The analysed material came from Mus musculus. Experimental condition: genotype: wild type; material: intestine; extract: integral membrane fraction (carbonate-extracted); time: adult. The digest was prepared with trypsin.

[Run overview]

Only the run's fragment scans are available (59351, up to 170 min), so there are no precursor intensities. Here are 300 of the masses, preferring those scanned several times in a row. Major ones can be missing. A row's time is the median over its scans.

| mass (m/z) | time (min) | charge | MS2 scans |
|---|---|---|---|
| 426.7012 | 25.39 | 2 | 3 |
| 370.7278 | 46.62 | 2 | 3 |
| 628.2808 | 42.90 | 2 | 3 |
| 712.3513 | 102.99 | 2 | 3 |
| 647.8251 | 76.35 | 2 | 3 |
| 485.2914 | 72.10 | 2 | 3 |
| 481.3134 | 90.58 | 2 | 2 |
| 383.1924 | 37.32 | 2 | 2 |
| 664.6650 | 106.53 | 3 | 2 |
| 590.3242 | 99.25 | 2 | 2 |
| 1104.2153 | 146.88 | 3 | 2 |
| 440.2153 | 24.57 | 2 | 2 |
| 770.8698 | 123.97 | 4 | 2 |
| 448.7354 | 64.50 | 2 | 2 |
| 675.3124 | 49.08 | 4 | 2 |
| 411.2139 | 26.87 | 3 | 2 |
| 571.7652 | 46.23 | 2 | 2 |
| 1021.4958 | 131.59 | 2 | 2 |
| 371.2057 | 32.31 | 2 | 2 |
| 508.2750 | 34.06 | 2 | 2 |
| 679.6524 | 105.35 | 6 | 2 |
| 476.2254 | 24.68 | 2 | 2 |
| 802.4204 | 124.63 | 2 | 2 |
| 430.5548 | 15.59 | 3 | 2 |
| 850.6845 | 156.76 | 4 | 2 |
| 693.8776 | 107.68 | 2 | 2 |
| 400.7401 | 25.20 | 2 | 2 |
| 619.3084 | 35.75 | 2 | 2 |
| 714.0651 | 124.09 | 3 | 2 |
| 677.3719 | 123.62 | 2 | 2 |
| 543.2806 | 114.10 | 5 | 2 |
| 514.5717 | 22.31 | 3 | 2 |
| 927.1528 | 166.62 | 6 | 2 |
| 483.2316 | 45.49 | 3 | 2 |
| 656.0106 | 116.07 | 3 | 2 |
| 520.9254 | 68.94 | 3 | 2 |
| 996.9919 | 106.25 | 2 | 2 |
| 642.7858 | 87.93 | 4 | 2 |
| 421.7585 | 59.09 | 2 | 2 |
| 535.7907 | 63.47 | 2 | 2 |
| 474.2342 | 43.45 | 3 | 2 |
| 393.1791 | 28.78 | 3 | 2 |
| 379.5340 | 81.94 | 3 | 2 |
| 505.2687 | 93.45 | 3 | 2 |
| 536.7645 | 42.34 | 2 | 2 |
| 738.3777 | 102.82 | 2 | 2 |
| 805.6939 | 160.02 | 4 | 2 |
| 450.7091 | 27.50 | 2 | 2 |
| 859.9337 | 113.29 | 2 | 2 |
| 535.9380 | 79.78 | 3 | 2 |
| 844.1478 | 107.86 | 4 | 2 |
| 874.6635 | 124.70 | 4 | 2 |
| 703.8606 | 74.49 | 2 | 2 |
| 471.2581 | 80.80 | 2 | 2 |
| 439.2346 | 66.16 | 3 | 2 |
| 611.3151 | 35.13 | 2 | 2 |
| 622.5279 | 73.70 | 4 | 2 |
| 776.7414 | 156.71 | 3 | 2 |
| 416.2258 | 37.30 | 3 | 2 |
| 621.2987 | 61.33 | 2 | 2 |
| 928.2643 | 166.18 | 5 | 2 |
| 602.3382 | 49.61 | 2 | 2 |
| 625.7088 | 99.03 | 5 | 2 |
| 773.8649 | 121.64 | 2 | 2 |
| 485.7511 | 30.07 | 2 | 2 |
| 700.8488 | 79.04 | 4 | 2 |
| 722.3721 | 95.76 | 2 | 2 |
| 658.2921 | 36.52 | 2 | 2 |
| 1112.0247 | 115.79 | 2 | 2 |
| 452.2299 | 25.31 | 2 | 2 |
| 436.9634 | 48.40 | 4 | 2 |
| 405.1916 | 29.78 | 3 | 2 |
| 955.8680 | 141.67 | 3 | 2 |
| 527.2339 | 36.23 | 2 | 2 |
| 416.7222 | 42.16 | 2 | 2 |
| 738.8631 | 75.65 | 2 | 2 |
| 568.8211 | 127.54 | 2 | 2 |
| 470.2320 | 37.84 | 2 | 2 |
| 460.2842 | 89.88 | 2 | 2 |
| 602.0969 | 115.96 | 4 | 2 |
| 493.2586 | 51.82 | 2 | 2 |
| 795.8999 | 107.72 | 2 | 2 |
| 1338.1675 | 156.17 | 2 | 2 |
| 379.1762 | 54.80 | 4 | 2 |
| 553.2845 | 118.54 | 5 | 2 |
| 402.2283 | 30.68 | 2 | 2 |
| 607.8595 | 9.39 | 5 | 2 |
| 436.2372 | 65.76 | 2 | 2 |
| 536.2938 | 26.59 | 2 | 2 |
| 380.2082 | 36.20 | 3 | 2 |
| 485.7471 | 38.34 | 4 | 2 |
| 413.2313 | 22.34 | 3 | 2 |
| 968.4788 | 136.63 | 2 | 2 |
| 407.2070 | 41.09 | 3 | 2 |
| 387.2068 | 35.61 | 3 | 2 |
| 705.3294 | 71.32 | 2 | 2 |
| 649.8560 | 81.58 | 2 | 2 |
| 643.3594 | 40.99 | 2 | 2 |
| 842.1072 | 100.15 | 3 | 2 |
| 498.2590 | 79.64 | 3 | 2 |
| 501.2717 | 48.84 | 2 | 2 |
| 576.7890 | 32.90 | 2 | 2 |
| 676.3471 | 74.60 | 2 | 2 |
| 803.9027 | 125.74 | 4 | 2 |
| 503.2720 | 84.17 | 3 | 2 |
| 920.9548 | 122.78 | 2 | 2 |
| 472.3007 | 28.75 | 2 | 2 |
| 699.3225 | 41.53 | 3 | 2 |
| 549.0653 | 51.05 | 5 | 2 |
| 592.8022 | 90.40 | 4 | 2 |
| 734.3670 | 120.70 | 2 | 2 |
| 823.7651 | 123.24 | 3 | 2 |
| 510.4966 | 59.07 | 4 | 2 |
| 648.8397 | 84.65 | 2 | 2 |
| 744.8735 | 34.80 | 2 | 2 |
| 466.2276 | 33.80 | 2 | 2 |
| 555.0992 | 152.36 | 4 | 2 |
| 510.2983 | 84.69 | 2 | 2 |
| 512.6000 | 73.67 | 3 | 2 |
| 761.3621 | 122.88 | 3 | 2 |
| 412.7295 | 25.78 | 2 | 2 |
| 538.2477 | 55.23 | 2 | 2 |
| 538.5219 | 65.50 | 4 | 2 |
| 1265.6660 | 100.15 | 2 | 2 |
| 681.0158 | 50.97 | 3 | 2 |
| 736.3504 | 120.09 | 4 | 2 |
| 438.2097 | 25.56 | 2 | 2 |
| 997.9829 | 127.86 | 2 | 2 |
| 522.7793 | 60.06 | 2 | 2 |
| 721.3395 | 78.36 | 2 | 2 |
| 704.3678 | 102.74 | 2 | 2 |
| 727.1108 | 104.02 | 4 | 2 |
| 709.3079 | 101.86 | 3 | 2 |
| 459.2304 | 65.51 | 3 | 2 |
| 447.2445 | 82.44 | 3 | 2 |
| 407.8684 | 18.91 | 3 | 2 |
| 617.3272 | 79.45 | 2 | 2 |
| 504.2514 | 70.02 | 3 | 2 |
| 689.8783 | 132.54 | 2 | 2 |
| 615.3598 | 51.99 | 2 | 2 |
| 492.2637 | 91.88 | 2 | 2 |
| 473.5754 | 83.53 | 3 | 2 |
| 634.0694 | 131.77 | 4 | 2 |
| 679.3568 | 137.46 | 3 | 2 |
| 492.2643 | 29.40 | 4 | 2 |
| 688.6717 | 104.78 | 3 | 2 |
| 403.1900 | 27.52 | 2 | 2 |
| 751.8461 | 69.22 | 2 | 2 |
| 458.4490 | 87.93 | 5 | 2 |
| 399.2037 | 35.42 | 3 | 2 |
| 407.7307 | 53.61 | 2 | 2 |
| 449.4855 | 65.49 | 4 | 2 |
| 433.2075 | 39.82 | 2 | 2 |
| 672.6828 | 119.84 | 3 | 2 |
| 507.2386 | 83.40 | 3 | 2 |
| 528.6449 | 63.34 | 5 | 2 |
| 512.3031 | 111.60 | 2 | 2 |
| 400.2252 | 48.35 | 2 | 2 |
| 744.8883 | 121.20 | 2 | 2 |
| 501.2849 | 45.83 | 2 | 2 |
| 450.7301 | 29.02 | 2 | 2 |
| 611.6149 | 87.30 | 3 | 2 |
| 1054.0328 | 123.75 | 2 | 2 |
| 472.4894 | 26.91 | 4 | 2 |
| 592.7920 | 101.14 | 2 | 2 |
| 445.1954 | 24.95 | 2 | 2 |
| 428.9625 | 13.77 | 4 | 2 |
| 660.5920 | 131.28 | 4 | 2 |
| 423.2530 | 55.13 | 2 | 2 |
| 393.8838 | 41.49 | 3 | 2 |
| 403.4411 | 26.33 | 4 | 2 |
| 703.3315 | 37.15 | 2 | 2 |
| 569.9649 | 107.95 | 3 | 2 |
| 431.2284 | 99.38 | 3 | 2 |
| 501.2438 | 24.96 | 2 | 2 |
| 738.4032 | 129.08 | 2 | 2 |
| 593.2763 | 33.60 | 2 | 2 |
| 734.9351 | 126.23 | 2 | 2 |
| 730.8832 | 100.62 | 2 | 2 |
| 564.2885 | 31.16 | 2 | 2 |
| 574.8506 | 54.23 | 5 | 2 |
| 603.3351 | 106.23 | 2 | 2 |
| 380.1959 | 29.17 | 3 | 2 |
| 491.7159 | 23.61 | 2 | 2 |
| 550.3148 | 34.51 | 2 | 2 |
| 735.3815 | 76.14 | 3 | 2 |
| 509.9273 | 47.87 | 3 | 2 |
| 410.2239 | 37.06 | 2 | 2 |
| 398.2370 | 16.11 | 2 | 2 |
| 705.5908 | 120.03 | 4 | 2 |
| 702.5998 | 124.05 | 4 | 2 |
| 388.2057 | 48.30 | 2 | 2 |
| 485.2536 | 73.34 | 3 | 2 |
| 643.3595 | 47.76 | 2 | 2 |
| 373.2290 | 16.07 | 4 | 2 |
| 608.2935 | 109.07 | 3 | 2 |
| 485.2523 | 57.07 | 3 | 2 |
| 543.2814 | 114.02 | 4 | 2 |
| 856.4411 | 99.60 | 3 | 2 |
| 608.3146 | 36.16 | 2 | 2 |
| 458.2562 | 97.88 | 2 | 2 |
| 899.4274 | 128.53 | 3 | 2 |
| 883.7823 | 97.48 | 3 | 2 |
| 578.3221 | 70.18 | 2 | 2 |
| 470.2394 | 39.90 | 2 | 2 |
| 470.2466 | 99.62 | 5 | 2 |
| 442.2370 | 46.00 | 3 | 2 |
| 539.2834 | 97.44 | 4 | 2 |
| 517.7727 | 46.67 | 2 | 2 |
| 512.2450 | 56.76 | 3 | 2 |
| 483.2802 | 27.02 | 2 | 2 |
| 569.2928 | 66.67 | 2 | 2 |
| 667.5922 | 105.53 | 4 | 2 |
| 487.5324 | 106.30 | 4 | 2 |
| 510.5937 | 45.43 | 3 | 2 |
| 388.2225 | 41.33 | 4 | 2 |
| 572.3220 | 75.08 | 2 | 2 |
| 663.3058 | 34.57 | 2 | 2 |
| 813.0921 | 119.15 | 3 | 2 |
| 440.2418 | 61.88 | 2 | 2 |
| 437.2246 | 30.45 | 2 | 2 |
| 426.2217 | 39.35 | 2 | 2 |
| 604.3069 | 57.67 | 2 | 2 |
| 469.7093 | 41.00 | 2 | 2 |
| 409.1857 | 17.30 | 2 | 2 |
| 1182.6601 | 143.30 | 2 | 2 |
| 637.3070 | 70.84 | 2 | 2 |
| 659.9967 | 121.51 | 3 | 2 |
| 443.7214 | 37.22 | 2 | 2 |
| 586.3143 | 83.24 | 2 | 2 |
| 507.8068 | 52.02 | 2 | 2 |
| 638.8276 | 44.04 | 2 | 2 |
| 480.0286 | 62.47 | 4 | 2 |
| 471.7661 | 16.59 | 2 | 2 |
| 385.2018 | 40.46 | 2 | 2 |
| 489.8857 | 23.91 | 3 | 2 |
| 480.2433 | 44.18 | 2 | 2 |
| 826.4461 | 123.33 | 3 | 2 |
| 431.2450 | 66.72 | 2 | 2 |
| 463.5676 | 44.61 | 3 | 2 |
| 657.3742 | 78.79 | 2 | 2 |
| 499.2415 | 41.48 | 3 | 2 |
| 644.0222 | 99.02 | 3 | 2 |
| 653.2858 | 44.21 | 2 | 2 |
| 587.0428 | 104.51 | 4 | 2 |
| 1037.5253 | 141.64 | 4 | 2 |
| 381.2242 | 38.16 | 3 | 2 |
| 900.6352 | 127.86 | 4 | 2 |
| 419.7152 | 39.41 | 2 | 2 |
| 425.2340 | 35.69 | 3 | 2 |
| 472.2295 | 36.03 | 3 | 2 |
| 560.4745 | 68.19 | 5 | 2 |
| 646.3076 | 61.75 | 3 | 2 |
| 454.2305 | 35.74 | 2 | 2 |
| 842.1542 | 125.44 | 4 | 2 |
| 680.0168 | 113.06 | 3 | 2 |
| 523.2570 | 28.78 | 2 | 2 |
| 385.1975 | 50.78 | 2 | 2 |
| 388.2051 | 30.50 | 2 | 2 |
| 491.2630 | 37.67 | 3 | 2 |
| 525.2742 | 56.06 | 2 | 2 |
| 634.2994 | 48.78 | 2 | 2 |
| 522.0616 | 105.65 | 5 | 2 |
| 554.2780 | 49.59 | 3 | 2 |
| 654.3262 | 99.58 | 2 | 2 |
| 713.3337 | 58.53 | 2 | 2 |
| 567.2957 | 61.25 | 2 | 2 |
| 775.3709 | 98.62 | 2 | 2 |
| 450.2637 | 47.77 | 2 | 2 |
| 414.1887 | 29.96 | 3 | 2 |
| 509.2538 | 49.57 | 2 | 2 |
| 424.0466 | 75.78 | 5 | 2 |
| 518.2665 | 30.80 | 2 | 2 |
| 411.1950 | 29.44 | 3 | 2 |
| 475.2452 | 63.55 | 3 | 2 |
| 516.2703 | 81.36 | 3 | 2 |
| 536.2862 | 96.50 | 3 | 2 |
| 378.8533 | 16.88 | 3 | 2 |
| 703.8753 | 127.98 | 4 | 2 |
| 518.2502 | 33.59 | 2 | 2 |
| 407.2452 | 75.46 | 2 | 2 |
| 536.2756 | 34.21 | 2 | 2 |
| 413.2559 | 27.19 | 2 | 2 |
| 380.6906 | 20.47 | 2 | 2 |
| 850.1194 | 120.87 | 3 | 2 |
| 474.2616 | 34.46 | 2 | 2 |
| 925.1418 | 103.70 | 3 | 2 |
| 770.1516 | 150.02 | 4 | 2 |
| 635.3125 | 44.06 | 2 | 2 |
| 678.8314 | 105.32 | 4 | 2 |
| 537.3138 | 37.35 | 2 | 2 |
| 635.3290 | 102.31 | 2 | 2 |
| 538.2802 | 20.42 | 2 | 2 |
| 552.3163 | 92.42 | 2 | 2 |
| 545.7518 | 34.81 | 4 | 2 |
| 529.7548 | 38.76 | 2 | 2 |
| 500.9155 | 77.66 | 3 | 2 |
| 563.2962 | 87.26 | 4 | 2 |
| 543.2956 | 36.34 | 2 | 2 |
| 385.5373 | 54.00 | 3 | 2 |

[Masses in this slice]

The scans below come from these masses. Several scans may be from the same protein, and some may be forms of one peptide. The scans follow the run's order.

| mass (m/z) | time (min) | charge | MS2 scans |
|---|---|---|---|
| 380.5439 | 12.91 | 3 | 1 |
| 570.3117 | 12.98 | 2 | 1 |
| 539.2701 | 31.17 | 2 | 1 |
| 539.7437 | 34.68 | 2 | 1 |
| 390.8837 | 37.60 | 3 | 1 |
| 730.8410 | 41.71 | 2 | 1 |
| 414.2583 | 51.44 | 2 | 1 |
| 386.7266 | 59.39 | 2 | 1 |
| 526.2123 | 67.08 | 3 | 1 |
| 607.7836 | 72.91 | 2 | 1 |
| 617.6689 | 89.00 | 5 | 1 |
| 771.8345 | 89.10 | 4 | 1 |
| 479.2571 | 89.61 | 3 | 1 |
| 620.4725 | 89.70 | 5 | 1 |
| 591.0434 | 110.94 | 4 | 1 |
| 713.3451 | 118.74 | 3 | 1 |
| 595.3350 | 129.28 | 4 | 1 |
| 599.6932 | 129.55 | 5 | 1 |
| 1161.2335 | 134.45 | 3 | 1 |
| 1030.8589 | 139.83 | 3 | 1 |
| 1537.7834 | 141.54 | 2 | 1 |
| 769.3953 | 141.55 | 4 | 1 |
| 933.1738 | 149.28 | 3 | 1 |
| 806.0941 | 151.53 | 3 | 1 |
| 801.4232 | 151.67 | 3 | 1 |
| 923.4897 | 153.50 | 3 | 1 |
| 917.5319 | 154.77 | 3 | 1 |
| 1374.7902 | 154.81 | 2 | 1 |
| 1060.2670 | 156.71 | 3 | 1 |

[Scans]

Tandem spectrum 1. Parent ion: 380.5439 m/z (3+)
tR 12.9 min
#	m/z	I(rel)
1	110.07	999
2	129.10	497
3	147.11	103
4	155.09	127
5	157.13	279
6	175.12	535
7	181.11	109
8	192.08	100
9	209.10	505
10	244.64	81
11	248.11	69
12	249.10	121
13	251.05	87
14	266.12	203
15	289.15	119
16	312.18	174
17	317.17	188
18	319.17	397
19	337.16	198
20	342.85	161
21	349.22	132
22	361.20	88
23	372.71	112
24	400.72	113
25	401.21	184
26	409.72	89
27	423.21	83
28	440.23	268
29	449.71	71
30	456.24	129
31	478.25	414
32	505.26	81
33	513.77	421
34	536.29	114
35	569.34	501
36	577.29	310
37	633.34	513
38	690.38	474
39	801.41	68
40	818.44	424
Suggested sequence: IAHQLHQHR [very strong]
From: Sushi domain-containing protein 2 (Susd2, Q9DBX3)
Peak annotations: [(110.07, "imm(H)"), (157.13, "a2+"), (175.12, "y1+"), (181.11, "internal-AH-CO"), (209.10, "internal-AH"), (266.12, "internal-HQ"), (289.15, "y4++"), (312.18, "y2+"), (319.17, "y7+++"), (337.16, "internal-AHQ"), (342.85, "y8+++"), (401.21, "y6-NH3++"), (409.72, "y6++"), (423.21, "y3-NH3+"), (440.23, "y3+"), (478.25, "y7++"), (505.26, "y8-NH3++"), (513.77, "y8++"), (577.29, "y4+"), (690.38, "y5+"), (801.41, "y6-NH3+"), (818.44, "y6+")]

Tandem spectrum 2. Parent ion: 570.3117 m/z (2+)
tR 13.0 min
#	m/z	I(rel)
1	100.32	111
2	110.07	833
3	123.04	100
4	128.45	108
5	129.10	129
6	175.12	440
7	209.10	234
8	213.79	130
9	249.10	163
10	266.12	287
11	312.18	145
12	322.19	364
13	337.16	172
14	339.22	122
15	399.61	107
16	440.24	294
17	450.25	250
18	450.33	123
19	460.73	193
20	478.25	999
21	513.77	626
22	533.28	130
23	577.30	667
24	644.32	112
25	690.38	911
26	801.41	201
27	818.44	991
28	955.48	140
The same neutral mass as scan 1, in a different charge state and at about the same time. Recurring here: scan 1's y1+, y2+, y3+, y4+, y5+, y6+, y7++ and y8++.
Suggested sequence: IAHQLHQHR [very strong]
From: Sushi domain-containing protein 2 (Susd2, Q9DBX3)
Peak annotations: [(110.07, "imm(H)"), (175.12, "y1+"), (209.10, "internal-AH"), (266.12, "internal-HQ"), (312.18, "y2+"), (322.19, "b3+"), (337.16, "internal-AHQ"), (440.24, "y3+"), (450.25, "b4+"), (478.25, "y7++"), (513.77, "y8++"), (577.30, "y4+"), (690.38, "y5+"), (801.41, "y6-NH3+"), (818.44, "y6+"), (955.48, "y7+")]

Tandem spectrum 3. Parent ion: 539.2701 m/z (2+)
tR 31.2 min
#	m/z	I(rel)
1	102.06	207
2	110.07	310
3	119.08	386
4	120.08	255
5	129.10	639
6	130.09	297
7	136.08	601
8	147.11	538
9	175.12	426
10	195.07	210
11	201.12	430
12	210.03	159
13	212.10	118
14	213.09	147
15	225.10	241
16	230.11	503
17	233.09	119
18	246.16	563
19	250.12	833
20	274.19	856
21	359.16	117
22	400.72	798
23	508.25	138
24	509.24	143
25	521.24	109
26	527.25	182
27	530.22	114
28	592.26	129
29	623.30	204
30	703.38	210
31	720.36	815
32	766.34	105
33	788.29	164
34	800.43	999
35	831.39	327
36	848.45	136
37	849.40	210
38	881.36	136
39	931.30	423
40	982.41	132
Suggested sequence: NYPGEKDVR [very strong]
From: Sushi domain-containing protein 2 (Susd2, Q9DBX3)
Peak annotations: [(102.06, "imm(E)"), (136.08, "imm(Y)"), (175.12, "y1+"), (250.12, "a2+"), (274.19, "y2+"), (400.72, "y7++"), (527.25, "internal-PGEKD"), (703.38, "y6+"), (800.43, "y7+")]
Probably mixed in: TQEPPSYEK/2 at m/z 539.76, with y1+ 147.11, b2+ 230.11, b3+ 359.16, y5+ 623.30, y6+ 720.36, y7+ 849.40

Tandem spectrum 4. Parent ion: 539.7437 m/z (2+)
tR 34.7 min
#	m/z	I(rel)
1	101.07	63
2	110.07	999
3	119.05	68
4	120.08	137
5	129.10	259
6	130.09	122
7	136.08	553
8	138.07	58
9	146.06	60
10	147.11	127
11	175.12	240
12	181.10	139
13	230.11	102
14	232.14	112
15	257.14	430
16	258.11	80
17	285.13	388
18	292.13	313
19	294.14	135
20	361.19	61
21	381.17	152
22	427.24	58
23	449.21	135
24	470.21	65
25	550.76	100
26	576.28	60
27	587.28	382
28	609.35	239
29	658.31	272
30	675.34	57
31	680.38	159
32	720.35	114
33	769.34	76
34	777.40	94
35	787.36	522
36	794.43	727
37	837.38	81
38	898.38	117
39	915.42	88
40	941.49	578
Suggested sequence: YQGFFTC(cam)R [weak]
From: Calpain-10 (Capn10, Q9ESK3), if the peptide is right
Peak annotations: [(101.07, "imm(Q)"), (120.08, "imm(F)"), (136.08, "imm(Y)"), (175.12, "y1+"), (292.13, "b2+"), (449.21, "y7-H2O++"), (769.34, "y6-H2O+"), (787.36, "y6+"), (898.38, "y7-NH3+"), (915.42, "y7+")]

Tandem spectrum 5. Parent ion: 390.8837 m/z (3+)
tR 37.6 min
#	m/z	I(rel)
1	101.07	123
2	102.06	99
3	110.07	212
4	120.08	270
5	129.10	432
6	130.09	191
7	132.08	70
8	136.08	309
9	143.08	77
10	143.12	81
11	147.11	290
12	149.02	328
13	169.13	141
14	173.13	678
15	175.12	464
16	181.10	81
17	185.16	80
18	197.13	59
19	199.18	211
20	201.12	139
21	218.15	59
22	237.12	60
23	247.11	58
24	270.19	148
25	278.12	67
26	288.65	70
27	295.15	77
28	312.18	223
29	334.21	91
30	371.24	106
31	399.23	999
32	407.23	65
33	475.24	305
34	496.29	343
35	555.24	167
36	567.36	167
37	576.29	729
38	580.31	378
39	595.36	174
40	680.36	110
Suggested sequence: RLEPVTYHR [very strong]
From: Rho-related GTP-binding protein RhoD (Rhod, P97348)
Peak annotations: [(102.06, "imm(E)"), (110.07, "imm(H)"), (136.08, "imm(Y)"), (169.13, "internal-PV-CO"), (173.13, "internal-VT-CO"), (175.12, "y1+"), (197.13, "internal-PV"), (201.12, "internal-VT"), (270.19, "b2+"), (288.65, "y4++"), (295.15, "y2-NH3+"), (312.18, "y2+"), (371.24, "a3+"), (399.23, "b3+"), (475.24, "y3+"), (496.29, "b4+"), (567.36, "a5+"), (576.29, "y4+"), (595.36, "b5+")]

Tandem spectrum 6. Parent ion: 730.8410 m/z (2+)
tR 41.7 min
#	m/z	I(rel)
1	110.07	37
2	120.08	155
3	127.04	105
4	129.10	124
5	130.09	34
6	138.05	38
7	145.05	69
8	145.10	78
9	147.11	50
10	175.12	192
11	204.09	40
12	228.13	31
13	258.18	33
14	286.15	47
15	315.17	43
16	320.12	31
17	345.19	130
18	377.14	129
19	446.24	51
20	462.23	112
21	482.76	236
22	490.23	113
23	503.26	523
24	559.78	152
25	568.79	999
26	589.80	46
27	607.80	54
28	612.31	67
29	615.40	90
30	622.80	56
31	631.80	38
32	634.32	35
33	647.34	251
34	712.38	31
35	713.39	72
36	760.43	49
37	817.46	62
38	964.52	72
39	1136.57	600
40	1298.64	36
Suggested sequence: none found

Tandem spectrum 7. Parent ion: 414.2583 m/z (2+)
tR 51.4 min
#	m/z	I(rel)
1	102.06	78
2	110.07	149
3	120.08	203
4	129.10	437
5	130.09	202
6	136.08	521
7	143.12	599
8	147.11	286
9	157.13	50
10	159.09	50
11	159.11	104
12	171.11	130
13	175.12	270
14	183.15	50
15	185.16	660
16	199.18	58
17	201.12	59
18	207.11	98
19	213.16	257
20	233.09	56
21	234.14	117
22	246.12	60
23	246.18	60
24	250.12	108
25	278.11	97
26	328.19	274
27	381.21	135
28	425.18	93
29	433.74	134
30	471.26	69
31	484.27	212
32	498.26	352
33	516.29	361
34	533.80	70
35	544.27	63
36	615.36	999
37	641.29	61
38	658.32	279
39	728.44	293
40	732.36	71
Suggested sequence: VLVNNLR [strong]
From: Rho-related GTP-binding protein RhoD (Rhod, P97348)
Peak annotations: [(175.12, "y1+"), (185.16, "a2+"), (213.16, "b2+"), (516.29, "y4+"), (615.36, "y5+"), (728.44, "y6+")]

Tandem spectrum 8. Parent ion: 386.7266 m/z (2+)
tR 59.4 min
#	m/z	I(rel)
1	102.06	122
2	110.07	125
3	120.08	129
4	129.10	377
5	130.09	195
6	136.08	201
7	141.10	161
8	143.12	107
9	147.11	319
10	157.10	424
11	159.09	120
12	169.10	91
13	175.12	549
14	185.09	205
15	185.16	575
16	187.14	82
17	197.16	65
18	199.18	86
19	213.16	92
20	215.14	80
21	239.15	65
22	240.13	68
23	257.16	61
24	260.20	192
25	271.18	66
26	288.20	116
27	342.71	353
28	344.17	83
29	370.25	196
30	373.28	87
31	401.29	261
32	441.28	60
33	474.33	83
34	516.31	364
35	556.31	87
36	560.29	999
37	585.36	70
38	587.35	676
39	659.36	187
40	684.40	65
Suggested sequence: SPADLIR with an M+1 precursor [strong]; alternatively LVGAAWR [very weak]
Different peptides fit this precursor.
Peak annotations (first sequence): [(157.10, "a2+"), (175.12, "y1+"), (185.09, "b2+"), (271.18, "y2-NH3+"), (288.20, "y2+"), (342.71, "y6++"), (401.29, "y3+"), (516.31, "y4+"), (587.35, "y5+"), (684.40, "y6+")]

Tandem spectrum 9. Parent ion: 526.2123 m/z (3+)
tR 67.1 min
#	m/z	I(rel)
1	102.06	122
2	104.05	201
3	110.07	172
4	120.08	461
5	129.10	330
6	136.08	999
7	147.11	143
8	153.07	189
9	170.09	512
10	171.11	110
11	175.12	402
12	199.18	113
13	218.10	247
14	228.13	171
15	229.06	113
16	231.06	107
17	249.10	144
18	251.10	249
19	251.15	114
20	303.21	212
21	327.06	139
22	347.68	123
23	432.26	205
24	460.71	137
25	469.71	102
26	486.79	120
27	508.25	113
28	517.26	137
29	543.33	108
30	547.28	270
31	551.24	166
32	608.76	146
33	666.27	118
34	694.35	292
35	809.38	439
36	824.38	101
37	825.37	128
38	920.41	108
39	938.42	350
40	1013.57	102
Suggested sequence: NMDDYEDFDEKR [very strong]
From: G-protein coupled receptor-associated protein LMBRD2 (Lmbrd2, Q8C561)
Peak annotations: [(102.06, "imm(E)"), (104.05, "imm(M)"), (120.08, "imm(F)"), (136.08, "imm(Y)"), (175.12, "y1+"), (218.10, "a2+"), (229.06, "b2-NH3+"), (231.06, "internal-DD"), (303.21, "y2+"), (347.68, "y5++"), (432.26, "y3+"), (460.71, "y7-H2O++"), (469.71, "y7++"), (547.28, "y4+"), (551.24, "y8++"), (608.76, "y9++"), (666.27, "y10++"), (694.35, "y5+"), (809.38, "y6+"), (920.41, "y7-H2O+"), (938.42, "y7+")]

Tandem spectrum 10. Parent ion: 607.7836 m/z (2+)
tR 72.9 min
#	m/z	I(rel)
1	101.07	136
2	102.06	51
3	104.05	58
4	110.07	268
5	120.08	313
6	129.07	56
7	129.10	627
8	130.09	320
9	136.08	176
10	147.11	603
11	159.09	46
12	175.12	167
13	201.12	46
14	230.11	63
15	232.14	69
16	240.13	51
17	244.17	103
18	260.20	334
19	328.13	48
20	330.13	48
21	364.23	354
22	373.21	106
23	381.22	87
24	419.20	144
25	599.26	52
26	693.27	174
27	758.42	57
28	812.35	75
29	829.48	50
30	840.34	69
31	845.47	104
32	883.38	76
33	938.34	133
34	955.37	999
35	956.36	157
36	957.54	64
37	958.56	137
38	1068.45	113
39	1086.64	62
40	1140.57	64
Suggested sequence: RFDC(cam)NFDLK [very strong]
From: E3 ubiquitin-protein ligase RNF167 (Rnf167, Q91XF4)
Peak annotations: [(120.08, "imm(F)"), (129.10, "y1-H2O+"), (130.09, "y1-NH3+"), (147.11, "y1+"), (260.20, "y2+"), (419.20, "b3+"), (693.27, "b5+"), (812.35, "a6+"), (840.34, "b6+"), (938.34, "b7-NH3+"), (955.37, "b7+"), (1068.45, "b8+")]

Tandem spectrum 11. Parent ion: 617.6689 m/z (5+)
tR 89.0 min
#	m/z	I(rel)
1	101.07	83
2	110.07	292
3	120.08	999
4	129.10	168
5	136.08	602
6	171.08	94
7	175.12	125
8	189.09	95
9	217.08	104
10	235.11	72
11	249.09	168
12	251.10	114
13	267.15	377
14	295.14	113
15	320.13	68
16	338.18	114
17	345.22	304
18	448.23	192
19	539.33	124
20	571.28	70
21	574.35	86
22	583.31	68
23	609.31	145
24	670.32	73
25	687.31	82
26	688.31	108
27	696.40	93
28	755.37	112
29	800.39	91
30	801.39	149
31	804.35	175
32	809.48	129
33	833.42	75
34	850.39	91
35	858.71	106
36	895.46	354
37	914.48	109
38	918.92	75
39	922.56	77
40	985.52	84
Suggested sequence: FFTDYGC(cam)DIEHGSVC(cam)TYHPGAVHC(cam)VR [strong]
From: Sushi domain-containing protein 2 (Susd2, Q9DBX3)
Peak annotations: [(110.07, "imm(H)"), (120.08, "imm(F)"), (136.08, "imm(Y)"), (175.12, "y1+"), (189.09, "internal-TD-CO"), (217.08, "internal-TD"), (267.15, "a2+"), (295.14, "b2+"), (448.23, "y8++"), (571.28, "y4+"), (804.35, "y21+++"), (850.39, "y15++"), (858.71, "y22+++"), (895.46, "y8+"), (918.92, "y16++")]

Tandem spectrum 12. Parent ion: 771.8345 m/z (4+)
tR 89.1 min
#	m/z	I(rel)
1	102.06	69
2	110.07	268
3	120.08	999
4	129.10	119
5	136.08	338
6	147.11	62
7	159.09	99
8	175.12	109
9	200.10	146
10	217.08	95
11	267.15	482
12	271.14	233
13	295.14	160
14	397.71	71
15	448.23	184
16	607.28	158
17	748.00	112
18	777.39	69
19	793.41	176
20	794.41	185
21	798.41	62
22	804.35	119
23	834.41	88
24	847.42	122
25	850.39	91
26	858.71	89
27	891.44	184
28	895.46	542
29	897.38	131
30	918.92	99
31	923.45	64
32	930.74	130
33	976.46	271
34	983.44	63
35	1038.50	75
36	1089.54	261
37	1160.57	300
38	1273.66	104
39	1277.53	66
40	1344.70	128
The same neutral mass as scan 11, in a different charge state and at about the same time. Shared peaks include scan 11's b2+, y1+, y8+, y8++, y15++, y16++, y21+++ and y22+++.
Suggested sequence: FFTDYGC(cam)DIEHGSVC(cam)TYHPGAVHC(cam)VR [strong]
From: Sushi domain-containing protein 2 (Susd2, Q9DBX3)
Peak annotations: [(102.06, "imm(E)"), (110.07, "imm(H)"), (120.08, "imm(F)"), (136.08, "imm(Y)"), (175.12, "y1+"), (217.08, "internal-TD"), (267.15, "a2+"), (295.14, "b2+"), (448.23, "y8++"), (798.41, "y7+"), (804.35, "y21+++"), (850.39, "y15++"), (858.71, "y22+++"), (895.46, "y8+"), (918.92, "y16++"), (930.74, "y24+++"), (983.44, "y17++")]

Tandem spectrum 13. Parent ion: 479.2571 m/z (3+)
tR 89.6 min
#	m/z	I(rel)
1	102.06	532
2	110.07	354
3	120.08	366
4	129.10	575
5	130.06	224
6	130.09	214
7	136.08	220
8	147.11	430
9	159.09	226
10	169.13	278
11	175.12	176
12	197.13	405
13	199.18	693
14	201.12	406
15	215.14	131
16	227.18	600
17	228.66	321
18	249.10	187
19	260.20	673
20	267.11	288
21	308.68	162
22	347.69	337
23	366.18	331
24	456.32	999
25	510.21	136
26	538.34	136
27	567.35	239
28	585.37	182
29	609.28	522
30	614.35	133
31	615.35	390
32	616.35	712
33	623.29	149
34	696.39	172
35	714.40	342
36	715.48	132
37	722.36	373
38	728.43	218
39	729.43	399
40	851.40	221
Suggested sequence: VEHWGLEEPVLK [very strong]
From: H-2 class II histocompatibility antigen, A-B alpha chain (H2-Aa, P14434) (or a close relative)
Peak annotations: [(102.06, "imm(E)"), (110.07, "imm(H)"), (129.10, "y1-H2O+"), (130.09, "y1-NH3+"), (147.11, "y1+"), (159.09, "imm(W)"), (169.13, "internal-PV-CO"), (197.13, "internal-PV"), (201.12, "a2+"), (228.66, "y4++"), (249.10, "internal-EH-H2O"), (260.20, "y2+"), (267.11, "internal-EH"), (366.18, "b3+"), (456.32, "y4+"), (510.21, "internal-EHWG"), (567.35, "y5-H2O+"), (609.28, "b5+"), (696.39, "y6-H2O+"), (714.40, "y6+"), (722.36, "b6+"), (851.40, "b7+")]

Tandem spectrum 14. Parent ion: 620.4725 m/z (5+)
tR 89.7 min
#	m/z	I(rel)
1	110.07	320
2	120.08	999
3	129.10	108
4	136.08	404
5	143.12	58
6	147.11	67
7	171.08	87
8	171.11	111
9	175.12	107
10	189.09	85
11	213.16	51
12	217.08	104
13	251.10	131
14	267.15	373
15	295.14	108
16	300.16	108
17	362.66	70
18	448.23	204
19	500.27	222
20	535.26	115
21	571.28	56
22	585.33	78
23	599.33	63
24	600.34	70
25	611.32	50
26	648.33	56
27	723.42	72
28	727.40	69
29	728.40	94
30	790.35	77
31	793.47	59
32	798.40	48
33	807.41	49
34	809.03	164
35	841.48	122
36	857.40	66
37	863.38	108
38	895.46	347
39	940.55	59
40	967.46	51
Suggested sequence: FFTDYGC(cam)DIEHGSVC(pam)TYHPGAVHC(cam)VR [very weak]
From: Sushi domain-containing protein 2 (Susd2, Q9DBX3), if the peptide is right
Peak annotations: [(110.07, "imm(H)"), (120.08, "imm(F)"), (136.08, "imm(Y)"), (143.12, "internal-AV-CO"), (171.11, "internal-AV"), (175.12, "y1+"), (189.09, "internal-TD-CO"), (217.08, "internal-TD"), (267.15, "a2+"), (295.14, "b2+"), (448.23, "y8++"), (571.28, "y4+"), (798.40, "y7+"), (809.03, "y21+++"), (857.40, "y15++"), (863.38, "y22+++"), (895.46, "y8+")]

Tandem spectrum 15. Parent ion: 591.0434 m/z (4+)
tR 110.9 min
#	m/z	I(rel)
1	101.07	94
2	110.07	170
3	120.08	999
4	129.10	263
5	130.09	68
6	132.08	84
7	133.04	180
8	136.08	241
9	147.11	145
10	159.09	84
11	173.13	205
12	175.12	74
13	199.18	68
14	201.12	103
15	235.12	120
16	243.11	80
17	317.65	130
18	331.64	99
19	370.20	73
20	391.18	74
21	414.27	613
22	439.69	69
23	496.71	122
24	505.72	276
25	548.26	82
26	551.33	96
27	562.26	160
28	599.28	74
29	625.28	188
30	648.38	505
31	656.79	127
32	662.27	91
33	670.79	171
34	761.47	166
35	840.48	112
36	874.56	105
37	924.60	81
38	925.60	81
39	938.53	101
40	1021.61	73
Suggested sequence: unidentified

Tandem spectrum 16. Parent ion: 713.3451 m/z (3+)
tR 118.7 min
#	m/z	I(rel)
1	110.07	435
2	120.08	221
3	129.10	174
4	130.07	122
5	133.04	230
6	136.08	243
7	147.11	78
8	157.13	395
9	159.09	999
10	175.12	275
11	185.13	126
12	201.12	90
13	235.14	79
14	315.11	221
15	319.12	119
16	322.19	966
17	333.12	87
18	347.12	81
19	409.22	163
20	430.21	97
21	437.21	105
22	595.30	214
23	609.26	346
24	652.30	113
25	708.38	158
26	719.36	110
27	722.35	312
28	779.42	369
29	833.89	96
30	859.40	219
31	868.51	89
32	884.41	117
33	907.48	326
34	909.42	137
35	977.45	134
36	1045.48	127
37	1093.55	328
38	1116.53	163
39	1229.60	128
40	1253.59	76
Suggested sequence: ALWTNDHALAWHLGDDFR [very strong]
From: Sushi domain-containing protein 2 (Susd2, Q9DBX3)
Peak annotations: [(110.07, "imm(H)"), (120.08, "imm(F)"), (157.13, "a2+"), (159.09, "imm(W)"), (175.12, "y1+"), (185.13, "b2+"), (322.19, "y2+"), (430.21, "y7++"), (437.21, "y3+"), (609.26, "y5+"), (719.36, "y12++"), (722.35, "y6+"), (833.89, "y14++"), (859.40, "y7+"), (884.41, "y15++"), (909.42, "b8+"), (977.45, "y16++"), (1045.48, "y8+"), (1093.55, "b10+"), (1116.53, "y9+"), (1229.60, "y10+")]
Probably mixed in: ATC(cam)WQALWAYR/2 at m/z 713.34, with b3+ 333.12, y3+ 409.22, y4+ 595.30, y5+ 708.38, y6+ 779.42, y7+ 907.48, y9+ 1253.59

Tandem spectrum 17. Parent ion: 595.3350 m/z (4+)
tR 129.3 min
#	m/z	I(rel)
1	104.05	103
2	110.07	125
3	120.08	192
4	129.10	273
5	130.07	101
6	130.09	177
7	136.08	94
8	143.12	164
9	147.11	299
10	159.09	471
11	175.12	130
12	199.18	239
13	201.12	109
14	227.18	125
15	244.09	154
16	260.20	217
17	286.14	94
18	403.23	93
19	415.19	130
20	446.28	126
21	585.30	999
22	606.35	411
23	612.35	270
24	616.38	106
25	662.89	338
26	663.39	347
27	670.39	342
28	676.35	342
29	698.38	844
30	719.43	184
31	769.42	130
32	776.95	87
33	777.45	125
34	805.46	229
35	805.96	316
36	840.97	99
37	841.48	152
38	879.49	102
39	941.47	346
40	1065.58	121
Suggested sequence: REELGLAGDLILRPNNGIWIK with an M+1 precursor [strong]
From: Cytochrome P450 4V2 (Cyp4v2, Q9DBW0)
Peak annotations: [(129.10, "y1-H2O+"), (130.09, "y1-NH3+"), (147.11, "y1+"), (159.09, "imm(W)"), (199.18, "internal-LI-CO"), (227.18, "internal-LI"), (244.09, "internal-AGD"), (260.20, "y2+"), (286.14, "internal-GDL"), (415.19, "b3+"), (446.28, "y3+"), (585.30, "b5+"), (616.38, "y5+"), (670.39, "a6+"), (698.38, "b6+"), (769.42, "b7+"), (941.47, "b9+")]

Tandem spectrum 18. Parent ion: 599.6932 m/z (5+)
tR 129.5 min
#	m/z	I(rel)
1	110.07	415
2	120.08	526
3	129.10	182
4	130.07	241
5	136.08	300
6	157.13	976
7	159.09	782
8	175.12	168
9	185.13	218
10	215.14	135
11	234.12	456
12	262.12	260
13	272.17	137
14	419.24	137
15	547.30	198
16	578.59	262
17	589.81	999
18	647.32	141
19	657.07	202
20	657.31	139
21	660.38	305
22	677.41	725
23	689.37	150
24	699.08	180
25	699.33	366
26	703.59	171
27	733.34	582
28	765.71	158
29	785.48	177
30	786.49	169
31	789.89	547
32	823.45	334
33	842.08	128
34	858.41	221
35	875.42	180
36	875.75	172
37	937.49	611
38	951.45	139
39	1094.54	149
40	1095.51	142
Against scan 16, the neutral mass is about 856.42 Da heavier. Recurring here: that scan's b2+ and y1+. Shifted by that mass, divided by the ion's charge: that scan's y7++ to 858.41 (y15++ here).
Suggested sequence: ALWTNDHALAWHLGDDFRADSVAWAR [strong]
From: Sushi domain-containing protein 2 (Susd2, Q9DBX3)
Peak annotations: [(110.07, "imm(H)"), (120.08, "imm(F)"), (157.13, "a2+"), (159.09, "imm(W)"), (175.12, "y1+"), (185.13, "b2+"), (589.81, "y10++"), (647.32, "y11++"), (689.37, "y6+"), (733.34, "y13++"), (789.89, "y14++"), (858.41, "y15++"), (951.45, "y16++")]

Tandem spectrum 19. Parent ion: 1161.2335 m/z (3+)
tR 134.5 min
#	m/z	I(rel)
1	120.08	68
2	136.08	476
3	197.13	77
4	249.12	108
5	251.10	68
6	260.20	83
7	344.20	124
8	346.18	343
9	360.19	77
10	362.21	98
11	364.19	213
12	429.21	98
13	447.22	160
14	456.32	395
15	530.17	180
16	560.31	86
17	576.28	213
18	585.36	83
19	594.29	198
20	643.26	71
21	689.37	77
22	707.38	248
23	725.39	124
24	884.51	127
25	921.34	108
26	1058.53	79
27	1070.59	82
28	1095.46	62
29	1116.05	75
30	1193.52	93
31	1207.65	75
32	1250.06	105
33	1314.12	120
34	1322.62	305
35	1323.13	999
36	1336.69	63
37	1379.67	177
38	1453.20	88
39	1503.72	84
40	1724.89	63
Suggested sequence: LSYLTFIPSDDDIYDC(cam)KVEHWGLEEPVLK [strong]
From: H-2 class II histocompatibility antigen, A-B alpha chain (H2-Aa, P14434) (or a close relative)
Peak annotations: [(120.08, "imm(F)"), (136.08, "imm(Y)"), (197.13, "internal-PV"), (249.12, "internal-TF"), (251.10, "internal-SY"), (260.20, "y2+"), (344.20, "internal-LTF-H2O"), (346.18, "b3-H2O+"), (362.21, "internal-LTF"), (364.19, "b3+"), (456.32, "y4+"), (530.17, "internal-PSDDD"), (560.31, "b5-H2O+"), (585.36, "y5+"), (643.26, "internal-PSDDDI"), (707.38, "b6-H2O+"), (725.39, "b6+"), (884.51, "y8+"), (1070.59, "y9+"), (1207.65, "y10+"), (1322.62, "y22++"), (1336.69, "y11+")]

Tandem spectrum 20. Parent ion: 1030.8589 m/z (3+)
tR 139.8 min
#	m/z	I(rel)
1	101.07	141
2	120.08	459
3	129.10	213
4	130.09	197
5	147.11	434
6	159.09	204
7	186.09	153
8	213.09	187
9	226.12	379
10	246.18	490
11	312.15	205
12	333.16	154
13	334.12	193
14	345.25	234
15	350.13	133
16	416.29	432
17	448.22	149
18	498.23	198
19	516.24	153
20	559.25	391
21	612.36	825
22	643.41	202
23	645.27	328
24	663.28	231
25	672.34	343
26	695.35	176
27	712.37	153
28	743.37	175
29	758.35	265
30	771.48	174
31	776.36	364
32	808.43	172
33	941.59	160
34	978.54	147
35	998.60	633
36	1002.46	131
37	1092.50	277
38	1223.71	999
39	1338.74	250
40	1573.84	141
Suggested sequence: ETVWM(ox)LPEFGQLASFDPQGGLQNIAVVK [very strong]
From: H-2 class II histocompatibility antigen, A-B alpha chain (H2-Aa, P14434)
Peak annotations: [(101.07, "imm(Q)"), (120.08, "imm(F)"), (129.10, "y1-H2O+"), (130.09, "y1-NH3+"), (147.11, "y1+"), (159.09, "imm(W)"), (186.09, "internal-GQ"), (213.09, "b2-H2O+"), (226.12, "internal-PQ"), (246.18, "y2+"), (312.15, "b3-H2O+"), (333.16, "internal-FGQ"), (334.12, "internal-WM(ox)"), (345.25, "y3+"), (350.13, "internal-SFD"), (416.29, "y4+"), (498.23, "b4-H2O+"), (516.24, "b4+"), (559.25, "internal-PEFGQ"), (612.36, "y12++"), (643.41, "y6+"), (645.27, "b5-H2O+"), (663.28, "b5+"), (672.34, "internal-PEFGQL"), (712.37, "b6-CH4SO+"), (758.35, "b6-H2O+"), (771.48, "y7+"), (776.36, "b6+"), (941.59, "y9+"), (998.60, "y10+"), (1002.46, "b8+"), (1223.71, "y12+"), (1338.74, "y13+")]

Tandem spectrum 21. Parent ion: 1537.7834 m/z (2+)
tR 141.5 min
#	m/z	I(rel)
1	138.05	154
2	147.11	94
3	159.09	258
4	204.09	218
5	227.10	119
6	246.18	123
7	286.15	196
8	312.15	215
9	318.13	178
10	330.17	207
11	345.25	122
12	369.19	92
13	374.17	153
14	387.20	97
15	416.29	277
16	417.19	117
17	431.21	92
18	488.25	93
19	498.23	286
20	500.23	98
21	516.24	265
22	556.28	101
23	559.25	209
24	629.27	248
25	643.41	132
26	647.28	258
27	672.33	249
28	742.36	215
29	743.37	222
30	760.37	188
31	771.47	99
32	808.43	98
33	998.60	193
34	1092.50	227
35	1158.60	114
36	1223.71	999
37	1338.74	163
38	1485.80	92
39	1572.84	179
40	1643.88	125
Relative to scan 20, this peptide measures about 16.00 Da lighter. Recurring here: scan 20's y2+, y3+, y4+, y6+, y7+, y10+, y12+ and y13+. Moved by the same mass: scan 20's b5+ to 647.28, b6+ to 760.37.
Suggested sequence: ETVWMLPEFGQLASFDPQGGLQNIAVVK [very strong]
From: H-2 class II histocompatibility antigen, A-B alpha chain (H2-Aa, P14434)
Peak annotations: [(147.11, "y1+"), (159.09, "imm(W)"), (227.10, "internal-PE"), (246.18, "y2+"), (286.15, "internal-VW"), (312.15, "b3-H2O+"), (318.13, "internal-WM"), (330.17, "b3+"), (345.25, "y3+"), (369.19, "internal-TVW-H2O"), (374.17, "internal-PEF"), (387.20, "internal-TVW"), (416.29, "y4+"), (417.19, "internal-VWM"), (488.25, "a4+"), (498.23, "b4-H2O+"), (516.24, "b4+"), (559.25, "internal-PEFGQ"), (629.27, "b5-H2O+"), (643.41, "y6+"), (647.28, "b5+"), (672.33, "internal-PEFGQL"), (742.36, "b6-H2O+"), (760.37, "b6+"), (771.47, "y7+"), (998.60, "y10+"), (1223.71, "y12+"), (1338.74, "y13+"), (1485.80, "y14+"), (1572.84, "y15+"), (1643.88, "y16+")]

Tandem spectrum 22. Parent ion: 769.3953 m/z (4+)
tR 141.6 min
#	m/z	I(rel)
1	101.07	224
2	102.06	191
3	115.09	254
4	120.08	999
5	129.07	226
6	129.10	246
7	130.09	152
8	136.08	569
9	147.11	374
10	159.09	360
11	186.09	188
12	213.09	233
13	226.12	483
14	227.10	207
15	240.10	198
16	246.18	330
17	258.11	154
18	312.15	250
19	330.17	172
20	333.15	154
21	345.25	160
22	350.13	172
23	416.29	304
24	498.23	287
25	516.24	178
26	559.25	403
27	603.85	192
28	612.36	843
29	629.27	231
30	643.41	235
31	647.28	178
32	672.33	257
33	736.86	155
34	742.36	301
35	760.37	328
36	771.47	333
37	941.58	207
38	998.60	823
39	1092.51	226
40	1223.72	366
Same neutral mass as scan 21, at another charge and at about the same time. The peaks in common include scan 21's y1+, y2+, y3+, y4+, y6+, y7+, y10+ and y12+.
Suggested sequence: ETVWMLPEFGQLASFDPQGGLQNIAVVK [strong]
From: H-2 class II histocompatibility antigen, A-B alpha chain (H2-Aa, P14434)
Peak annotations: [(101.07, "imm(Q)"), (102.06, "a1+"), (120.08, "imm(F)"), (129.10, "y1-H2O+"), (130.09, "y1-NH3+"), (147.11, "y1+"), (159.09, "imm(W)"), (186.09, "internal-GQ"), (213.09, "b2-H2O+"), (226.12, "internal-PQ"), (227.10, "internal-PE"), (246.18, "y2+"), (312.15, "b3-H2O+"), (330.17, "b3+"), (333.15, "internal-FGQ"), (345.25, "y3+"), (350.13, "internal-SFD"), (416.29, "y4+"), (498.23, "b4-H2O+"), (516.24, "b4+"), (559.25, "internal-PEFGQ"), (603.85, "y12-NH3++"), (612.36, "y12++"), (629.27, "b5-H2O+"), (643.41, "y6+"), (647.28, "b5+"), (672.33, "internal-PEFGQL"), (742.36, "b6-H2O+"), (760.37, "b6+"), (771.47, "y7+"), (941.58, "y9+"), (998.60, "y10+"), (1223.72, "y12+")]

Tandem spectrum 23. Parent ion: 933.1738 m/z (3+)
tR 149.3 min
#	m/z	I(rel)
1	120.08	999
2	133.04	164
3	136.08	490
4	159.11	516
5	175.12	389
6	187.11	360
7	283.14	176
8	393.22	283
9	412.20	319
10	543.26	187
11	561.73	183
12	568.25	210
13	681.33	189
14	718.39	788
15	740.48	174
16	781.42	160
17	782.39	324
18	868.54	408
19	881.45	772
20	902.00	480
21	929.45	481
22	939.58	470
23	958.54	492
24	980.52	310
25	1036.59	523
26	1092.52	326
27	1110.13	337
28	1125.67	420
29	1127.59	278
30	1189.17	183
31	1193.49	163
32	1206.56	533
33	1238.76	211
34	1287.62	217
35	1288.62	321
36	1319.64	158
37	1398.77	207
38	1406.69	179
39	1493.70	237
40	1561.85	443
Suggested sequence: SVFSSAFGVLGAIYC(cam)LSVAGAGLRIGPK [strong]
From: Transmembrane 4 superfamily member 5 (Tm4sf5, Q91XF2)
Peak annotations: [(120.08, "imm(F)"), (133.04, "imm(C(cam))"), (136.08, "imm(Y)"), (159.11, "a2+"), (187.11, "b2+"), (740.48, "y7+"), (781.42, "y15++"), (868.54, "y9+"), (902.00, "y18++"), (939.58, "y10+"), (958.54, "y19++"), (1036.59, "y21++"), (1110.13, "y22++"), (1125.67, "y12+"), (1189.17, "y24++"), (1238.76, "y13+"), (1398.77, "y14+"), (1561.85, "y15+")]
Probably mixed in: EAEYM(ox)PWQAALSSLNYFTLMFDR/3 at m/z 933.76, with y1+ 175.12, y4+ 568.25, y6+ 782.39, y7+ 929.45, y8+ 1092.52, b10+ 1193.49, y9+ 1206.56, y10+ 1319.64, y12+ 1493.70

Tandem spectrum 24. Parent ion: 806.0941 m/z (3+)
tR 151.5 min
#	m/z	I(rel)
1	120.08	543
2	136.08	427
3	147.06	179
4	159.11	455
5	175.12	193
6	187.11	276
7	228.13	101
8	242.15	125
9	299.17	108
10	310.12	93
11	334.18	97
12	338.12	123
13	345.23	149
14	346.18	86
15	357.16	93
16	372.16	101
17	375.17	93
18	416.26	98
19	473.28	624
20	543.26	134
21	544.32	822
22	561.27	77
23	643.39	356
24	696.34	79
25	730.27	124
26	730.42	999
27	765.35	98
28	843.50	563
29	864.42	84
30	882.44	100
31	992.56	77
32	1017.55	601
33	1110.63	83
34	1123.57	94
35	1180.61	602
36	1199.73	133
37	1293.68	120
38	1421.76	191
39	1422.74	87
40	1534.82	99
Relative to scan 23, the neutral mass is about 381.24 Da lighter. The peaks in common include scan 23's b2+. Shifted by that mass: that scan's y14+ to 1017.55 (y10+ here), y15+ to 1180.61 (y11+ here).
Suggested sequence: SVFSSAFGVLGAIYC(pam)LSVAGAGLR [strong]
From: Transmembrane 4 superfamily member 5 (Tm4sf5, Q91XF2)
Peak annotations: [(120.08, "imm(F)"), (136.08, "imm(Y)"), (159.11, "a2+"), (175.12, "y1+"), (187.11, "b2+"), (228.13, "internal-VAG"), (242.15, "internal-LGA"), (299.17, "internal-VAGA"), (310.12, "internal-YC(pam)-CO"), (334.18, "b3+"), (338.12, "internal-YC(pam)"), (345.23, "y3+"), (357.16, "internal-C(pam)LS-H2O"), (375.17, "internal-C(pam)LS"), (416.26, "y4+"), (473.28, "y5+"), (544.32, "y6+"), (561.27, "b6-H2O+"), (643.39, "y7+"), (730.42, "y8+"), (765.35, "b8-H2O+"), (843.50, "y9+"), (864.42, "b9-H2O+"), (882.44, "b9+"), (1017.55, "y10+"), (1123.57, "b12+"), (1180.61, "y11+"), (1421.76, "y14+"), (1534.82, "y15+")]

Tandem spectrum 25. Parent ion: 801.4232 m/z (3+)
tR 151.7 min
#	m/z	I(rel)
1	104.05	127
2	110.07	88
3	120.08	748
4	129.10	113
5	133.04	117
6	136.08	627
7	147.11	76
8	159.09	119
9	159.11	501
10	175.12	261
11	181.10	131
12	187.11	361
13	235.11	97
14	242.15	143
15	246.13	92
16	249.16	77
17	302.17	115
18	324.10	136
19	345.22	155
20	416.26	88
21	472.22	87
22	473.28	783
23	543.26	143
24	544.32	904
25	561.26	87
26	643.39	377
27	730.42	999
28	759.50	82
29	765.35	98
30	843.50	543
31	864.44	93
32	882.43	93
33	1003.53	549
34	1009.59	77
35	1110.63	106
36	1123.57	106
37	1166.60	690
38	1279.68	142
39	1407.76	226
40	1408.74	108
Relative to scan 24, this peptide measures about 14.01 Da lighter. Recurring here: scan 24's y1+, y3+, y4+, y5+, y6+, y7+, y8+ and y9+. Shifted by that mass: scan 24's y10+ to 1003.53, y11+ to 1166.60, y14+ to 1407.76.
Suggested sequence: SVFSSAFGVLGAIYC(cam)LSVAGAGLR [very strong]
From: Transmembrane 4 superfamily member 5 (Tm4sf5, Q91XF2)
Peak annotations: [(120.08, "imm(F)"), (133.04, "imm(C(cam))"), (136.08, "imm(Y)"), (159.11, "a2+"), (175.12, "y1+"), (187.11, "b2+"), (235.11, "internal-FS"), (242.15, "internal-LGA"), (324.10, "internal-YC(cam)"), (345.22, "y3+"), (416.26, "y4+"), (473.28, "y5+"), (544.32, "y6+"), (561.26, "b6-H2O+"), (643.39, "y7+"), (730.42, "y8+"), (765.35, "b8-H2O+"), (843.50, "y9+"), (864.44, "b9-H2O+"), (882.43, "b9+"), (1003.53, "y10+"), (1123.57, "b12+"), (1166.60, "y11+"), (1279.68, "y12+"), (1407.76, "y14+")]

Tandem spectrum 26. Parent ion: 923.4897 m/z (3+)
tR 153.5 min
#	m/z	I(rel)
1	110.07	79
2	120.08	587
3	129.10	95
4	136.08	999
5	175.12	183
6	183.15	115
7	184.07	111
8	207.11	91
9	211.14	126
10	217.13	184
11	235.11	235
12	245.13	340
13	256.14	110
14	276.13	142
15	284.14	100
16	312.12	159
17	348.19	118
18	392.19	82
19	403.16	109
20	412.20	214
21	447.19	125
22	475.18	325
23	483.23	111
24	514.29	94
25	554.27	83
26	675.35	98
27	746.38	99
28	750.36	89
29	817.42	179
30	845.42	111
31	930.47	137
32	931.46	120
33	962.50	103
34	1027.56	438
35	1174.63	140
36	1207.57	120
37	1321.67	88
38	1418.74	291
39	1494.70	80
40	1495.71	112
Suggested sequence: SFLLC(cam)ELVFQLPFFPIAAYAFFK [strong]
From: Sigma intracellular receptor 2 (Tmem97, Q8VD00)
Peak annotations: [(120.08, "imm(F)"), (129.10, "y1-H2O+"), (136.08, "imm(Y)"), (183.15, "internal-LP-CO"), (207.11, "a2+"), (211.14, "internal-LP"), (217.13, "internal-PF-CO"), (235.11, "b2+"), (245.13, "internal-PF"), (276.13, "internal-FQ"), (348.19, "b3+"), (392.19, "internal-PFF"), (403.16, "internal-LC(cam)E"), (514.29, "y9++"), (675.35, "y5+"), (746.38, "y6+"), (750.36, "b6+"), (817.42, "y7+"), (845.42, "b7-H2O+"), (962.50, "b8+"), (1027.56, "y9+"), (1174.63, "y10+"), (1418.74, "y12+")]

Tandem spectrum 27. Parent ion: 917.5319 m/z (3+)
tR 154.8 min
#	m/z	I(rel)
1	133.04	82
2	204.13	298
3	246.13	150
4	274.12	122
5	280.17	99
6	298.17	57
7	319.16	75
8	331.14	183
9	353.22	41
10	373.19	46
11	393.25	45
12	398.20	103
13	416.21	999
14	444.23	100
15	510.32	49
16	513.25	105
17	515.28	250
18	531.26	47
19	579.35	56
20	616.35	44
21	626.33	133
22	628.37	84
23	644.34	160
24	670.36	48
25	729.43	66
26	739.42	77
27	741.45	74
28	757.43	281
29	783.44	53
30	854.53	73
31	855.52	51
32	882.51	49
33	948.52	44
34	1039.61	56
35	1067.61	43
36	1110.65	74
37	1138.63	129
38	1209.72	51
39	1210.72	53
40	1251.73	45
Suggested sequence: C(cam)LGLSLIPLSLVC(cam)IVANALLLVPDGK with an M+2 precursor [very strong]
From: Transmembrane 4 superfamily member 5 (Tm4sf5, Q91XF2)
Peak annotations: [(133.04, "a1+"), (204.13, "y2+"), (246.13, "a2+"), (274.12, "b2+"), (280.17, "internal-PLS-H2O"), (298.17, "internal-PLS"), (319.16, "y3+"), (331.14, "b3+"), (373.19, "internal-LVC(cam)"), (398.20, "y4-H2O+"), (416.21, "y4+"), (444.23, "b4+"), (513.25, "b5-H2O+"), (515.28, "y5+"), (531.26, "b5+"), (616.35, "a6+"), (626.33, "b6-H2O+"), (628.37, "y6+"), (644.34, "b6+"), (670.36, "internal-PLSLVC(cam)"), (729.43, "a7+"), (739.42, "b7-H2O+"), (741.45, "y7+"), (757.43, "b7+"), (854.53, "y8+"), (882.51, "y17-H2O++"), (1039.61, "y10+"), (1110.65, "y11+"), (1209.72, "y12+"), (1210.72, "y12+ iso1")]

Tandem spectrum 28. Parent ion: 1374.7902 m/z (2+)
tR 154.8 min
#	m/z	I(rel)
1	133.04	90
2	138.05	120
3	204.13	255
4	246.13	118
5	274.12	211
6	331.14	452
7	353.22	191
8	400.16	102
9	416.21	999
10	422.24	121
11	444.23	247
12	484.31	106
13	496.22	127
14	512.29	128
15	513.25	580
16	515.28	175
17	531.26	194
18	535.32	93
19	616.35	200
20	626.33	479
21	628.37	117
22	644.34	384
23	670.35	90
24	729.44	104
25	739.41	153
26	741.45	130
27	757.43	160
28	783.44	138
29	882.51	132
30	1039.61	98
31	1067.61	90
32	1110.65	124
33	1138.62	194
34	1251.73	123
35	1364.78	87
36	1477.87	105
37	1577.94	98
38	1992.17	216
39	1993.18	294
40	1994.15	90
Suggested sequence: C(cam)LGLSLIPLSLVC(cam)IVANALLLVPDGK [very strong]
From: Transmembrane 4 superfamily member 5 (Tm4sf5, Q91XF2)
Peak annotations: [(133.04, "a1+"), (204.13, "y2+"), (246.13, "a2+"), (274.12, "b2+"), (331.14, "b3+"), (416.21, "y4+"), (444.23, "b4+"), (513.25, "b5-H2O+"), (515.28, "y5+"), (531.26, "b5+"), (616.35, "a6+"), (626.33, "b6-H2O+"), (628.37, "y6+"), (644.34, "b6+"), (670.35, "internal-PLSLVC(cam)"), (739.41, "b7-H2O+"), (741.45, "y7+"), (757.43, "b7+"), (882.51, "y17-H2O++"), (1039.61, "y10+"), (1110.65, "y11+"), (1992.17, "y19+"), (1993.18, "y19+ iso1")]

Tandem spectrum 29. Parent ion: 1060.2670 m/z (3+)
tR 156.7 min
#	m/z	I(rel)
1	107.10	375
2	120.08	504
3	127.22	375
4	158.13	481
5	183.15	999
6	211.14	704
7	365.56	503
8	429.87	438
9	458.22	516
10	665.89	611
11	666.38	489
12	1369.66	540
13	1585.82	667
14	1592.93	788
Suggested sequence: unknown

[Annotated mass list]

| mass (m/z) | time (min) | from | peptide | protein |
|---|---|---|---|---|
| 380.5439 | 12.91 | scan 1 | IAHQLHQHR | Susd2 |
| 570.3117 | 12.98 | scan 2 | IAHQLHQHR | Susd2 |
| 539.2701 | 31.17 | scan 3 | NYPGEKDVR | Susd2 |
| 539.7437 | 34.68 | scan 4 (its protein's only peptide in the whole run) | YQGFFTC(cam)R (uncertain) | Capn10, if the peptide is right (rests on one peptide) |
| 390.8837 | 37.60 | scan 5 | RLEPVTYHR | Rhod |
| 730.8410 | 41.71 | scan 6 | unlabelled | - |
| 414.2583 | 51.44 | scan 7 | VLVNNLR | Rhod |
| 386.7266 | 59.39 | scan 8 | SPADLIR with an M+1 precursor | - |
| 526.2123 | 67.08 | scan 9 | NMDDYEDFDEKR | Lmbrd2 |
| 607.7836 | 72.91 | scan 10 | RFDC(cam)NFDLK | Rnf167 |
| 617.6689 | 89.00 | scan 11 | FFTDYGC(cam)DIEHGSVC(cam)TYHPGAVHC(cam)VR | Susd2 |
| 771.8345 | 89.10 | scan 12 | FFTDYGC(cam)DIEHGSVC(cam)TYHPGAVHC(cam)VR | Susd2 |
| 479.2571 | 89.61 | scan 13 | VEHWGLEEPVLK | H2-Aa (or a close relative) |
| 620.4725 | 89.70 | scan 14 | FFTDYGC(cam)DIEHGSVC(pam)TYHPGAVHC(cam)VR (only a guess) | Susd2, if the peptide is right |
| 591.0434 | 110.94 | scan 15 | unlabelled | - |
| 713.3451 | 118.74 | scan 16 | ALWTNDHALAWHLGDDFR | Susd2 |
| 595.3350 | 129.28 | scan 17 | REELGLAGDLILRPNNGIWIK with an M+1 precursor | Cyp4v2 |
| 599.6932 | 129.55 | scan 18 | ALWTNDHALAWHLGDDFRADSVAWAR | Susd2 |
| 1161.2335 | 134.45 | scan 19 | LSYLTFIPSDDDIYDC(cam)KVEHWGLEEPVLK | H2-Aa (or a close relative) |
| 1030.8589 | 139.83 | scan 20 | ETVWM(ox)LPEFGQLASFDPQGGLQNIAVVK | H2-Aa |
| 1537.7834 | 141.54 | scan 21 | ETVWMLPEFGQLASFDPQGGLQNIAVVK | H2-Aa |
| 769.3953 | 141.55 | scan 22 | ETVWMLPEFGQLASFDPQGGLQNIAVVK | H2-Aa |
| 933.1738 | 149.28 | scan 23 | SVFSSAFGVLGAIYC(cam)LSVAGAGLRIGPK | Tm4sf5 |
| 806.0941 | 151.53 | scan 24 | SVFSSAFGVLGAIYC(pam)LSVAGAGLR | Tm4sf5 |
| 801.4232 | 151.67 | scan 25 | SVFSSAFGVLGAIYC(cam)LSVAGAGLR | Tm4sf5 |
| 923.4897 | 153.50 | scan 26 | SFLLC(cam)ELVFQLPFFPIAAYAFFK | Tmem97 |
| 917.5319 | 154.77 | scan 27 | C(cam)LGLSLIPLSLVC(cam)IVANALLLVPDGK with an M+2 precursor | Tm4sf5 |
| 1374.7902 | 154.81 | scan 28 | C(cam)LGLSLIPLSLVC(cam)IVANALLLVPDGK | Tm4sf5 |
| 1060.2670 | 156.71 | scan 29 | unlabelled | - |

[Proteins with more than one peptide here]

- Scans 1, 2, 3, 11, 12, 16 and 18: 5 peptides of Sushi domain-containing protein 2 (Susd2, Q9DBX3). These scans cover residues 253-287, 324-349 and 704-712 of its 820 residues. Scan 14 may belong here too.
- Scans 5 and 7: 2 peptides of Rho-related GTP-binding protein RhoD (Rhod, P97348). These scans cover residues 138-144 and 147-155 of its 210 residues.
- Scans 13, 19, 20, 21 and 22: 3 peptides of H-2 class II histocompatibility antigen, A-B alpha chain (H2-Aa, P14434). These scans cover residues 67-94 and 175-203 of its 256 residues. 2 of the peptides could also come from a close relative.
- Scans 23, 24, 25, 27 and 28: 3 peptides of Transmembrane 4 superfamily member 5 (Tm4sf5, Q91XF2). These scans cover residues 9-34 and 89-116 of its 196 residues.